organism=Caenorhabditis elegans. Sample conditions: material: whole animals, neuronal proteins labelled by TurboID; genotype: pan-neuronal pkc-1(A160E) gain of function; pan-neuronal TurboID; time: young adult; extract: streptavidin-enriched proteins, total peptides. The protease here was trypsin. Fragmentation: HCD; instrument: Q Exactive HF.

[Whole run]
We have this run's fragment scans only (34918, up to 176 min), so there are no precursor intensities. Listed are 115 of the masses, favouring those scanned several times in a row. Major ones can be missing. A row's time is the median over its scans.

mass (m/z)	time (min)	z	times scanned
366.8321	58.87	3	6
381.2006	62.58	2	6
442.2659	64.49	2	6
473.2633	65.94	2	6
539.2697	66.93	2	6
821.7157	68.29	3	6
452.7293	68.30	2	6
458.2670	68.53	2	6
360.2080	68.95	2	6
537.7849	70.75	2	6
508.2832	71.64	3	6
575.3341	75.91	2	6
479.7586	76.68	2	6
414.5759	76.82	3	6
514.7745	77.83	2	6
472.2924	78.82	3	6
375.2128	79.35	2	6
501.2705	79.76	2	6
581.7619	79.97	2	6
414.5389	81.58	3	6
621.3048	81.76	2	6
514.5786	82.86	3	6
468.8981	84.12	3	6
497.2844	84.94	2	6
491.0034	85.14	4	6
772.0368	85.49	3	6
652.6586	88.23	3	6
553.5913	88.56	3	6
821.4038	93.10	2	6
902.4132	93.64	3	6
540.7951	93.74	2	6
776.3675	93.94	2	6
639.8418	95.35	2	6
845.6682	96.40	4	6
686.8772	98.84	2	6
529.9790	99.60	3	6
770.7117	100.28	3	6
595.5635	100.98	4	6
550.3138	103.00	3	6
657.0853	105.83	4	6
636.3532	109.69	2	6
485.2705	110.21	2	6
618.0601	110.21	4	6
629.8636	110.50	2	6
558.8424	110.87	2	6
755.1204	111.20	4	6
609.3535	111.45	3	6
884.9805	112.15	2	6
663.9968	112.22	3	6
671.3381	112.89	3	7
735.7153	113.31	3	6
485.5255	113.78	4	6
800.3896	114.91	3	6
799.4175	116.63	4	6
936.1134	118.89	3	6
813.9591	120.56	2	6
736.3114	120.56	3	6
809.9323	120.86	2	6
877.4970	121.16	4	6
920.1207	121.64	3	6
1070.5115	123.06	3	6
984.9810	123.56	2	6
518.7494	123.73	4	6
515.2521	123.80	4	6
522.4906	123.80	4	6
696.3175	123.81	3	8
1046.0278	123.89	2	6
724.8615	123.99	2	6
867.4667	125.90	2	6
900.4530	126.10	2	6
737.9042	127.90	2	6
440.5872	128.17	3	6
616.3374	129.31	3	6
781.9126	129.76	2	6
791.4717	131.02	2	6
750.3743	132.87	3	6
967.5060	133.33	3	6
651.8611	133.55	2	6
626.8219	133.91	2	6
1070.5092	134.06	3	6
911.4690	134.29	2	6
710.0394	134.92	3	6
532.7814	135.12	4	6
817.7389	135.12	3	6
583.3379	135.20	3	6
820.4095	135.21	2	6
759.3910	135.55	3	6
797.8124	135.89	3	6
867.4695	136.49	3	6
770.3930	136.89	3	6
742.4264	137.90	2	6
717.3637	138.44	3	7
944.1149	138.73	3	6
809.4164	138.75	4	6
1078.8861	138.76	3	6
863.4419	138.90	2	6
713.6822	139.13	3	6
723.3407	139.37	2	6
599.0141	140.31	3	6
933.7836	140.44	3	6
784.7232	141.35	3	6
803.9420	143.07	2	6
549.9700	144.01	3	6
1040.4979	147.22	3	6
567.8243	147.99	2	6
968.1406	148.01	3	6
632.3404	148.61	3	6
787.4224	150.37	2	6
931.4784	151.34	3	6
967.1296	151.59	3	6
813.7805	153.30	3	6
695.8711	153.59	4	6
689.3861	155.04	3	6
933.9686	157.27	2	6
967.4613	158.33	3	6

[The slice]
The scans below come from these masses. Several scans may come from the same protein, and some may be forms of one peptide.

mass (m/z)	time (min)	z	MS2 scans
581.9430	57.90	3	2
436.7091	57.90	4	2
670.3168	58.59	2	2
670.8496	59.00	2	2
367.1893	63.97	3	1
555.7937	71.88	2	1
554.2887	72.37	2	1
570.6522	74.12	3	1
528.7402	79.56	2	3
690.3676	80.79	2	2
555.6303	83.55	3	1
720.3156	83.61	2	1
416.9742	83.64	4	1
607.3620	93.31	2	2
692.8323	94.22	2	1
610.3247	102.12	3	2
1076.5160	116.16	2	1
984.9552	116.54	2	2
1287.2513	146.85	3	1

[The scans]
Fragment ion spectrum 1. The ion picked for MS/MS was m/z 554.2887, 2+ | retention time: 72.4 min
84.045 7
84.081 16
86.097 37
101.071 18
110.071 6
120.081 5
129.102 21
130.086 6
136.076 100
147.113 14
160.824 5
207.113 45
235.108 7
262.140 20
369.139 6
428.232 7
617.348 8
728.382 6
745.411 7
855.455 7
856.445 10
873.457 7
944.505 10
Proposed sequence: YAQQELLDK (99%)
From: Kinesin-like protein unc-104 (unc-104, P23678)
Fragment assignments: {"E-H2O immonium": 84.045, "K-NH3 immonium": 84.081, "L/I immonium": 86.097, "Q immonium": 101.071, "y1-H2O": 129.102, "y1-NH3": 130.086, "Y immonium": 136.076, "y1": 147.113, "a2": 207.113, "b2": 235.108, "y2": 262.140, "y7-H2O++": 428.232, "y5": 617.348, "y6-NH3": 728.382, "y6": 745.411, "y7-H2O": 855.455, "y7-NH3": 856.445, "y8": 944.505}

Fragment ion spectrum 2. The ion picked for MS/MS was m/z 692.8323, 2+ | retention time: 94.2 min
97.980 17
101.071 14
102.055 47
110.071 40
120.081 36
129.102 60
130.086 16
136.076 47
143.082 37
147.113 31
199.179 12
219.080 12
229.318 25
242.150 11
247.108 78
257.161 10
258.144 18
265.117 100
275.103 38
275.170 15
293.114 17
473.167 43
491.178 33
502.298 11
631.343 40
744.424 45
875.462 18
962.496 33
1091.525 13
Proposed sequence: EYESMIENLQK isolated at M+1 (90%)
From: Kinesin-like protein unc-104 (unc-104, P23678)
Fragment assignments: {"Q immonium": 101.071, "a1": 102.055, "y1-H2O": 129.102, "y1-NH3": 130.086, "Y immonium": 136.076, "y1": 147.113, "int. SM": 219.080, "int. LQ": 242.150, "y2-H2O": 257.161, "y2-NH3": 258.144, "a2": 265.117, "b2-H2O": 275.103, "y2": 275.170, "b2": 293.114, "b4-H2O": 491.178, "y4": 502.298, "y5": 631.343, "y6": 744.424, "y7": 875.462, "y8": 962.496, "y9": 1091.525}

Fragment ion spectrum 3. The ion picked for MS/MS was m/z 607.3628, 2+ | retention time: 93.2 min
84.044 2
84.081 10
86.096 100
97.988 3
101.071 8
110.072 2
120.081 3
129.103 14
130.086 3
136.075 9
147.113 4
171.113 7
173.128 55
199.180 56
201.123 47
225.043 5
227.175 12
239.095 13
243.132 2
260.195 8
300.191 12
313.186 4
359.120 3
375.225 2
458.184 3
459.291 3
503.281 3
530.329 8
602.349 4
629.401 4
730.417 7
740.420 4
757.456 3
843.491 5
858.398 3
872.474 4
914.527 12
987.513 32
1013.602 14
Proposed sequence: TVVAIQVQDLK (99%)
From: Kinesin-like protein unc-104 (unc-104, P23678)
Fragment assignments: {"Q-NH3 immonium": 84.044, "K-NH3 immonium": 84.081, "L/I immonium": 86.096, "Q immonium": 101.071, "y1-H2O": 129.103, "y1-NH3": 130.086, "y1": 147.113, "int. VA": 171.113, "a2": 173.128, "b2": 201.123, "y2": 260.195, "b3": 300.191, "int. AIQ": 313.186, "y3": 375.225, "y4": 503.281, "y5": 602.349, "y6": 730.417, "y7": 843.491, "y8": 914.527, "y9": 1013.602}

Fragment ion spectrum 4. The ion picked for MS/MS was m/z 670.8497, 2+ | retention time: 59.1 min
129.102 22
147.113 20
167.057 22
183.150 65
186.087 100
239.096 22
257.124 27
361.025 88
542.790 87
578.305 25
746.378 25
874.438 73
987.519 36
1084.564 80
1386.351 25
Proposed sequence: ANAPIQNNNASVK (99%)
From: Kinesin-like protein unc-104 (unc-104, P23678)
Fragment assignments: {"y1-H2O": 129.102, "y1": 147.113, "b2": 186.087, "b3": 257.124, "y10++": 542.790, "y11++": 578.305, "y7": 746.378, "y8": 874.438, "y9": 987.519, "y10": 1084.564}

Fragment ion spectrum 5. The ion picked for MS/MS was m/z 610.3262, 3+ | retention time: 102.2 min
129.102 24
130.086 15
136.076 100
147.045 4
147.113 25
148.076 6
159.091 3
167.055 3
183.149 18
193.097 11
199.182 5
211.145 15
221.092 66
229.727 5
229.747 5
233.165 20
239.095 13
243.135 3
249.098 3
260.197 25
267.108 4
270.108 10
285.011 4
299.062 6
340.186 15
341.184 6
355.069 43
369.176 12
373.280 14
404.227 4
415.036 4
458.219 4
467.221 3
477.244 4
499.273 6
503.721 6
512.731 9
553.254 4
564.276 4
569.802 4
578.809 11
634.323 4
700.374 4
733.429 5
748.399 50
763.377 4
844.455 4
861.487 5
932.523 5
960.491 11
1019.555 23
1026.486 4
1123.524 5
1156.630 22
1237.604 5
Proposed sequence: YGLPLEHSAQC(+57.02)TVLLK (99%)
From: Putative stoned B-like protein (unc-41, P90761)
Fragment assignments: {"y1-H2O": 129.102, "y1-NH3": 130.086, "Y immonium": 136.076, "y1": 147.113, "int. LP-CO": 183.149, "a2": 193.097, "int. LP": 211.145, "b2": 221.092, "int. LE": 243.135, "int. EH-H2O": 249.098, "y2": 260.197, "int. EH": 267.108, "int. PLE": 340.186, "y3": 373.280, "int. LEHS": 467.221, "int. PLEH": 477.244, "y13+++": 499.273, "int. PLEHS": 564.276, "y10-H2O++": 569.802, "y10++": 578.809, "y11-H2O++": 634.323, "y6": 733.429, "y13++": 748.399, "y7-NH3": 844.455, "y7": 861.487, "y8": 932.523, "y9": 1019.555}

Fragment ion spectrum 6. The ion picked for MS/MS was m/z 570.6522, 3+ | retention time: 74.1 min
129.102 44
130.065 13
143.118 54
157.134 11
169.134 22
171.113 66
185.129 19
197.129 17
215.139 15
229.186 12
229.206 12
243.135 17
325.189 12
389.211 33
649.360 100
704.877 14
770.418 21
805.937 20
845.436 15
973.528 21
Proposed sequence: VAIEPVQKDEVINQK (90%)
From: Kinesin-like protein unc-104 (unc-104, P23678)
Fragment assignments: {"y1-H2O": 129.102, "a2": 143.118, "int. AI-CO": 157.134, "int. PV-CO": 169.134, "b2": 171.113, "int. AI": 185.129, "int. PV": 197.129, "y4-NH3++": 243.135, "int. PVQ": 325.189, "y3": 389.211, "y11++": 649.360, "y12-H2O++": 704.877, "y13++": 770.418, "y14++": 805.937, "y7": 845.436, "y8": 973.528}

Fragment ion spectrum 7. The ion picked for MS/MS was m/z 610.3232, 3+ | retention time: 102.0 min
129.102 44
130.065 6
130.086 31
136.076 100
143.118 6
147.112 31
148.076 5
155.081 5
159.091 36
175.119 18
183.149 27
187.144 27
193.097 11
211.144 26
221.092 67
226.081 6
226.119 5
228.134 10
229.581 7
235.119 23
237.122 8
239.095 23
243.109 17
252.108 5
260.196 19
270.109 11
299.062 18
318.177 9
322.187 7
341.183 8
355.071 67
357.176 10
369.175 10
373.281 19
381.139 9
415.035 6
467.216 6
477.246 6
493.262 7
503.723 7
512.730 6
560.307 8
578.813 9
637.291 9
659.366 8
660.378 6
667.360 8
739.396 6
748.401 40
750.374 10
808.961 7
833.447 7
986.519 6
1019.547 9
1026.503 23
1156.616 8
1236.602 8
Same precursor as scan 5 and at about the same time. Shared peaks include scan 5's b2, y1, y2, y3, y9, y10++ and y13++.
Proposed sequence: YGLPLEHSAQC(+57.02)TVLLK (99%)
From: Putative stoned B-like protein (unc-41, P90761)
Fragment assignments: {"y1-H2O": 129.102, "y1-NH3": 130.086, "Y immonium": 136.076, "y1": 147.112, "int. LP-CO": 183.149, "y3++": 187.144, "a2": 193.097, "int. LP": 211.144, "b2": 221.092, "y2": 260.196, "y3": 373.281, "int. PLEH": 477.246, "y10++": 578.813, "y13-H2O++": 739.396, "y13++": 748.401, "y15++": 833.447, "y9": 1019.547, "y10": 1156.616}

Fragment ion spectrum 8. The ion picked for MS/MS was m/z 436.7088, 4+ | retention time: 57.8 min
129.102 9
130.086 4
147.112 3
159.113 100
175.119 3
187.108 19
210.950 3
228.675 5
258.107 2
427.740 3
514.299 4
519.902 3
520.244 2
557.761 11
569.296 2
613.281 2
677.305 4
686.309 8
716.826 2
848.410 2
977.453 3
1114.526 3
Proposed sequence: SVSVEQHEDSDRVEK (90%)
From: Putative stoned B-like protein (unc-41, P90761)
Fragment assignments: {"y1-H2O": 129.102, "y1-NH3": 130.086, "y1": 147.112, "a2": 159.113, "b2": 187.108, "int. EQ": 258.107, "y4-NH3": 514.299, "y13+++": 519.902, "y9++": 557.761, "b6-NH3": 613.281, "y11-H2O++": 677.305, "y11++": 686.309, "y7": 848.410, "y8": 977.453, "y9": 1114.526}

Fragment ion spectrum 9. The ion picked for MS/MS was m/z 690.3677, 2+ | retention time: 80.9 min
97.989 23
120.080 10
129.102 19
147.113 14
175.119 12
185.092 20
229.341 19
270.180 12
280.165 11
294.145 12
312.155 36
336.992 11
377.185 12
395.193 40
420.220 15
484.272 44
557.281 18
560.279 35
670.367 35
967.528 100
Proposed sequence: (-17.03)-QVTTPTVLHTGSR (99%)
From: Kinesin-like protein unc-104 (unc-104, P23678)
Fragment assignments: {"y1": 175.119, "b3-H2O": 294.145, "b3": 312.155, "b4-H2O": 395.193, "y4": 420.220, "y9++": 484.272, "y5": 557.281, "y6": 670.367, "y9": 967.528}

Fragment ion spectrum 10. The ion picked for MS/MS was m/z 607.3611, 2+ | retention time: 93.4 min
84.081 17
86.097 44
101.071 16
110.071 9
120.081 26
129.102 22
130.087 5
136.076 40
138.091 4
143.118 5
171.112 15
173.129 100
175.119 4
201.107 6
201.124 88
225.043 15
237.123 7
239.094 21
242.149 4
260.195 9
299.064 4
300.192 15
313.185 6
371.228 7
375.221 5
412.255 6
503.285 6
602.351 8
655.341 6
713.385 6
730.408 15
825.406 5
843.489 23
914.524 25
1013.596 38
The same precursor as scan 3 and at about the same time. Shared peaks include that scan's y2, y3, y4, y5, y6, y7, y8 and y9.
Proposed sequence: TVVAIQVQDLK (99%)
From: Kinesin-like protein unc-104 (unc-104, P23678)
Fragment assignments: {"K-NH3 immonium": 84.081, "L/I immonium": 86.097, "Q immonium": 101.071, "y1-H2O": 129.102, "y1-NH3": 130.087, "int. VA-CO": 143.118, "int. VA": 171.112, "a2": 173.129, "b2": 201.124, "int. IQ": 242.149, "y2": 260.195, "b3": 300.192, "int. AIQ": 313.185, "b4": 371.228, "y3": 375.221, "int. VAIQ": 412.255, "y4": 503.285, "y5": 602.351, "y6-NH3": 713.385, "y6": 730.408, "y7": 843.489, "y8": 914.524, "y9": 1013.596}

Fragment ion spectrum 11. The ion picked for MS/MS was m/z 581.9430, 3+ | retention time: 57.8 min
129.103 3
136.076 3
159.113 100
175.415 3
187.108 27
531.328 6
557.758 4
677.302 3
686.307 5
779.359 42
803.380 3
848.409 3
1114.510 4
The same neutral mass as scan 8, at another charge and at about the same time. Recurring here: scan 8's b2, y7, y9, y9++ and y11++.
Proposed sequence: SVSVEQHEDSDRVEK (90%)
From: Putative stoned B-like protein (unc-41, P90761)
Fragment assignments: {"y1-H2O": 129.103, "a2": 159.113, "b2": 187.108, "y4": 531.328, "y9++": 557.758, "y11-H2O++": 677.302, "y11++": 686.307, "y13++": 779.359, "y7": 848.409, "y9": 1114.510}

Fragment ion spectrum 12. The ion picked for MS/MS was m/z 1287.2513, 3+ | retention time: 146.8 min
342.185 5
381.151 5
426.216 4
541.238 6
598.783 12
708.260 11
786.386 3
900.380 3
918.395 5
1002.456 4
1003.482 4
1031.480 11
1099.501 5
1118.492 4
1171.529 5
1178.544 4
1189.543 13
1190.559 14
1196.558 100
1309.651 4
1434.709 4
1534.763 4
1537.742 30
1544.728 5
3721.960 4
Proposed sequence: GDHAPDDPILSAPAWADFETSEPMLPPSESGFFSNK (90%)
From: Putative stoned B-like protein (unc-41, P90761)
Fragment assignments: {"int. PML": 342.185, "b4": 381.151, "int. APAW": 426.216, "int. PAWAD": 541.238, "y11++": 598.783, "b7": 708.260, "y7": 786.386, "b9-H2O": 900.380, "b9": 918.395, "y9": 1002.456, "a10": 1003.482, "b10": 1031.480, "y10": 1099.501, "b12-H2O": 1171.529, "y11-H2O": 1178.544, "b12": 1189.543, "y11": 1196.558, "y12": 1309.651, "y14": 1537.742}

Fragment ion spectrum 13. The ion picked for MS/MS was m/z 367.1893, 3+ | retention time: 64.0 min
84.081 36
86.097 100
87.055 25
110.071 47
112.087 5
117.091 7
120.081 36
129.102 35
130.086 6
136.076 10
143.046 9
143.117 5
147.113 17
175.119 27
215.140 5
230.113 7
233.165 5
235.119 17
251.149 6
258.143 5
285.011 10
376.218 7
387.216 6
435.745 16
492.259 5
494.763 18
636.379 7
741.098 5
Proposed sequence: NDPHFITQK (95%)
From: Kinesin-like protein unc-104 (unc-104, P23678)
Fragment assignments: {"K-NH3 immonium": 84.081, "L/I immonium": 86.097, "a1": 87.055, "H immonium": 110.071, "F immonium": 120.081, "y1-H2O": 129.102, "y1-NH3": 130.086, "y1": 147.113, "int. IT": 215.140, "int. TQ": 230.113, "int. PH": 235.119, "y2-NH3": 258.143, "y3": 376.218, "y6++": 387.216, "y7++": 435.745, "y5": 636.379}

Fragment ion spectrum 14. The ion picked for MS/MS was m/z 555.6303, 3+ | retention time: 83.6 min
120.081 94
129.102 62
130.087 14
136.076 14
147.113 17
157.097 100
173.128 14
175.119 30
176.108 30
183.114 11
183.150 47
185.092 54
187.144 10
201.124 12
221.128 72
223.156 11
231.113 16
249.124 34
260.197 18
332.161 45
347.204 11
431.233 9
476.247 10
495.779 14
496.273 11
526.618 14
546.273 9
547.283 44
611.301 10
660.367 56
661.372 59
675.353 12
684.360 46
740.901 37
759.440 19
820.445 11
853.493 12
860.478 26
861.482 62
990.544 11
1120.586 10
Proposed sequence: SPLTFEHTQNLHIK (90%)
From: Kinesin-like protein unc-104 (unc-104, P23678)
Fragment assignments: {"F immonium": 120.081, "y1-H2O": 129.102, "y1-NH3": 130.087, "y1": 147.113, "a2": 157.097, "b2": 185.092, "y2": 260.197, "y8++": 495.779, "y13+++": 526.618, "y11-H2O++": 675.353, "y11++": 684.360, "y12++": 740.901, "y7": 853.493, "y8": 990.544}

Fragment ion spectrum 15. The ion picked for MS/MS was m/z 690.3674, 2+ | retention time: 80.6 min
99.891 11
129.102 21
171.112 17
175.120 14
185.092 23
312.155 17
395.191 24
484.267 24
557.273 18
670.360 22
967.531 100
Same precursor as scan 9 and at about the same time. Shared peaks include scan 9's b3, y1, y5, y6, y9 and y9++.
Proposed sequence: (-17.03)-QVTTPTVLHTGSR (90%)
From: Kinesin-like protein unc-104 (unc-104, P23678)
Fragment assignments: {"y1": 175.120, "b3": 312.155, "b4-H2O": 395.191, "y9++": 484.267, "y5": 557.273, "y6": 670.360, "y9": 967.531}

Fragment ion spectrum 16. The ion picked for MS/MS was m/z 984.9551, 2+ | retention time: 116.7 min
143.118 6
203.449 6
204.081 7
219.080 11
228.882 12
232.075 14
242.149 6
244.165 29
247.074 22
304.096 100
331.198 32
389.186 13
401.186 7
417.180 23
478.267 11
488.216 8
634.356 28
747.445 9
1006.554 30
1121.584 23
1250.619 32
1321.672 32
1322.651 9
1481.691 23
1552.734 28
Proposed sequence: DMGLAC(+57.02)AEDGTTLGVFSPK (99%)
From: Kinesin-like protein unc-104 (unc-104, P23678)
Fragment assignments: {"int. AC(+57.02)-CO": 204.081, "a2": 219.080, "int. AC(+57.02)": 232.075, "int. GLA": 242.149, "y2": 244.165, "b2": 247.074, "b3": 304.096, "y3": 331.198, "a4": 389.186, "b4": 417.180, "y4": 478.267, "b5": 488.216, "y6": 634.356, "y7": 747.445, "y10": 1006.554, "y11": 1121.584, "y12": 1250.619, "y13": 1321.672, "y14": 1481.691, "y15": 1552.734}

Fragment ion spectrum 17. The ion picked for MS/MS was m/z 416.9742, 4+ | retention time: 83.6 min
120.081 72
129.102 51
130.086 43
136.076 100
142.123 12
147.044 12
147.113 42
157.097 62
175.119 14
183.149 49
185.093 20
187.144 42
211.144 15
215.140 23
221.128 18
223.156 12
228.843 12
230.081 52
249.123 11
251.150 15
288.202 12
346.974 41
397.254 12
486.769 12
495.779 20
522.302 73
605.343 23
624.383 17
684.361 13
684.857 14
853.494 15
The same neutral mass as scan 14, in a different charge state and at about the same time. Recurring here: that scan's b2, y1, y7, y8++ and y11++.
Proposed sequence: SPLTFEHTQNLHIK (99%)
From: Kinesin-like protein unc-104 (unc-104, P23678)
Fragment assignments: {"F immonium": 120.081, "y1-H2O": 129.102, "y1-NH3": 130.086, "y1": 147.113, "a2": 157.097, "b2": 185.093, "y3": 397.254, "y8-H2O++": 486.769, "y8++": 495.779, "y5": 624.383, "y11++": 684.361, "y11++ M+1": 684.857, "y7": 853.494}

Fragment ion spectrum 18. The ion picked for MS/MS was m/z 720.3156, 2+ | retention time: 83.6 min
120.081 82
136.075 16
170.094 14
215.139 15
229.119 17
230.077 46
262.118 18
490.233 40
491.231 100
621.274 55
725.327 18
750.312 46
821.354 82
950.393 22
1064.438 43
Proposed sequence: IDFNEAEMGGSNR (99%)
From: Putative stoned B-like protein (unc-41, P90761)
Fragment assignments: {"F immonium": 120.081, "b2": 229.119, "int. FN": 262.118, "b4": 490.233, "y6": 621.274, "y7": 750.312, "y8": 821.354, "b8": 950.393, "b10": 1064.438}

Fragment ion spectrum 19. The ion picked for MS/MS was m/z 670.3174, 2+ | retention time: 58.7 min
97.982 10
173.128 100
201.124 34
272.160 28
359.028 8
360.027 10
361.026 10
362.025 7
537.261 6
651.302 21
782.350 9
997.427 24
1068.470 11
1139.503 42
Proposed sequence: TVAATNMNSTSSR (99%)
From: Kinesin-like protein unc-104 (unc-104, P23678)
Fragment assignments: {"a2": 173.128, "b2": 201.124, "b3": 272.160, "y5": 537.261, "y6": 651.302, "y7": 782.350, "y9": 997.427, "y10": 1068.470, "y11": 1139.503}

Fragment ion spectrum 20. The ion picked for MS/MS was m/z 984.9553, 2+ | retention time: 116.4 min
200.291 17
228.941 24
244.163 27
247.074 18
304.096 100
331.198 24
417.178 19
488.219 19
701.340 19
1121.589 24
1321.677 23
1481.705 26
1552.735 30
Same precursor as scan 16 and at about the same time. The peaks in common include scan 16's b4, b5, y2, y3, y11, y13, y14 and y15.
Proposed sequence: DMGLAC(+57.02)AEDGTTLGVFSPK (90%)
From: Kinesin-like protein unc-104 (unc-104, P23678)
Fragment assignments: {"y2": 244.163, "b2": 247.074, "b3": 304.096, "y3": 331.198, "b4": 417.178, "b5": 488.219, "y11": 1121.589, "y13": 1321.677, "y14": 1481.705, "y15": 1552.735}

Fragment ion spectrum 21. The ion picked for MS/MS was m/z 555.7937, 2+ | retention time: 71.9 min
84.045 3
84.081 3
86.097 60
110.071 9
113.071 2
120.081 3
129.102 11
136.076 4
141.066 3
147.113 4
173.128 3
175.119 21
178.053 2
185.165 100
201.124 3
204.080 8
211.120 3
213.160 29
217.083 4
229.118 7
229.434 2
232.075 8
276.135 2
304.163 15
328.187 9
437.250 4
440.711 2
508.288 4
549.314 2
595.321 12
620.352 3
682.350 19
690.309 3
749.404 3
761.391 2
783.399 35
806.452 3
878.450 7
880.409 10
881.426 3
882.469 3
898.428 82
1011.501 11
Proposed sequence: VLDTSSAYVR (99%)
From: Kinesin-like protein unc-104 (unc-104, P23678)
Fragment assignments: {"L/I immonium": 86.097, "Y immonium": 136.076, "y1": 175.119, "a2": 185.165, "int. LD-CO": 201.124, "b2": 213.160, "int. DT": 217.083, "int. LD": 229.118, "b3": 328.187, "y3": 437.250, "y8-H2O++": 440.711, "y4": 508.288, "y5": 595.321, "y6": 682.350, "y7": 783.399, "y8-H2O": 880.409, "y8": 898.428, "y9": 1011.501}

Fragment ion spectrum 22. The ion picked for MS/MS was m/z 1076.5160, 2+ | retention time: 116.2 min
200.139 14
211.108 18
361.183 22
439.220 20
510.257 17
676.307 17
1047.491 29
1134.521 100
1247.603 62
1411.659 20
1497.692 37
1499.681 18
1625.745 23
Proposed sequence: QVDLAQSYISGGGSIWEGER (90%)
From: Kinesin-like protein unc-104 (unc-104, P23678)
Fragment assignments: {"a2": 200.139, "b2-NH3": 211.108, "y3": 361.183, "b4-NH3": 439.220, "b5-NH3": 510.257, "y5": 676.307, "y10": 1047.491, "y11": 1134.521, "y12": 1247.603, "y14": 1497.692, "y15": 1625.745}

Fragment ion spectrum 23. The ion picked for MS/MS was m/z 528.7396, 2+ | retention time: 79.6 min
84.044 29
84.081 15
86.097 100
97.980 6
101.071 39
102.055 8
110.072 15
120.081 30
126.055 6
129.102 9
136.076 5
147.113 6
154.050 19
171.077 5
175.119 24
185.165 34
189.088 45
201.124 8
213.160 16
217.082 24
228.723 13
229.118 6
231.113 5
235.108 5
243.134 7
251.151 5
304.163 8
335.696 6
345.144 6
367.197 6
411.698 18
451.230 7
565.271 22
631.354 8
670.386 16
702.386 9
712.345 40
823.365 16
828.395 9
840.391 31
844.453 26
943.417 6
Proposed sequence: SEQFNFER (99%)
From: Kinesin-like protein unc-104 (unc-104, P23678)
Fragment assignments: {"E-H2O immonium": 84.044, "Q immonium": 101.071, "E immonium": 102.055, "F immonium": 120.081, "y1": 175.119, "a2": 189.088, "b2": 217.082, "y2": 304.163, "b3": 345.144, "y6-H2O++": 411.698, "y3": 451.230, "y4": 565.271, "y5": 712.345, "y6-NH3": 823.365, "y6": 840.391}

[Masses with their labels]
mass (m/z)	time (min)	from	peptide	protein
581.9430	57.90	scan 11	SVSVEQHEDSDRVEK	unc-41
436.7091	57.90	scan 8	SVSVEQHEDSDRVEK	unc-41
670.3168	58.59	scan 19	TVAATNMNSTSSR	unc-104
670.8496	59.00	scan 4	ANAPIQNNNASVK	unc-104
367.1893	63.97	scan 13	NDPHFITQK	unc-104
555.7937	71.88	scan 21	VLDTSSAYVR	unc-104
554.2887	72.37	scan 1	YAQQELLDK	unc-104
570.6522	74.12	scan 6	VAIEPVQKDEVINQK	unc-104
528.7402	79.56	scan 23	SEQFNFER	unc-104
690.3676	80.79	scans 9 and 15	(-17.03)-QVTTPTVLHTGSR	unc-104
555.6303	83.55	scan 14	SPLTFEHTQNLHIK	unc-104
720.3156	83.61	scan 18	IDFNEAEMGGSNR	unc-41
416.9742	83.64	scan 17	SPLTFEHTQNLHIK	unc-104
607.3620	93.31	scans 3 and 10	TVVAIQVQDLK	unc-104
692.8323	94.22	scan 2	EYESMIENLQK isolated at M+1	unc-104
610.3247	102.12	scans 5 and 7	YGLPLEHSAQC(+57.02)TVLLK	unc-41
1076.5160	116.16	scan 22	QVDLAQSYISGGGSIWEGER	unc-104
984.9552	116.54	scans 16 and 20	DMGLAC(+57.02)AEDGTTLGVFSPK	unc-104
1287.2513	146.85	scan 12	GDHAPDDPILSAPAWADFETSEPMLPPSESGFFSNK	unc-41

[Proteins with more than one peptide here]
- Scans 1, 2, 3, 4, 6, 9, 10, 13, 14, 15, 16, 17, 19, 20, 21, 22 and 23: 13 peptides of Kinesin-like protein unc-104 (unc-104, P23678). These scans cover residues 59-67, 201-213, 444-462, 539-551, 587-595, 632-662, 759-769, 861-875, 961-974, 1000-1007, 1038-1050 and 1265-1274 of its 1584 residues.
- Scans 5, 7, 8, 11, 12 and 18: 4 peptides of Putative stoned B-like protein (unc-41, P90761). These scans cover residues 956-991, 1237-1252, 1577-1591 and 1654-1666 of its 1693 residues.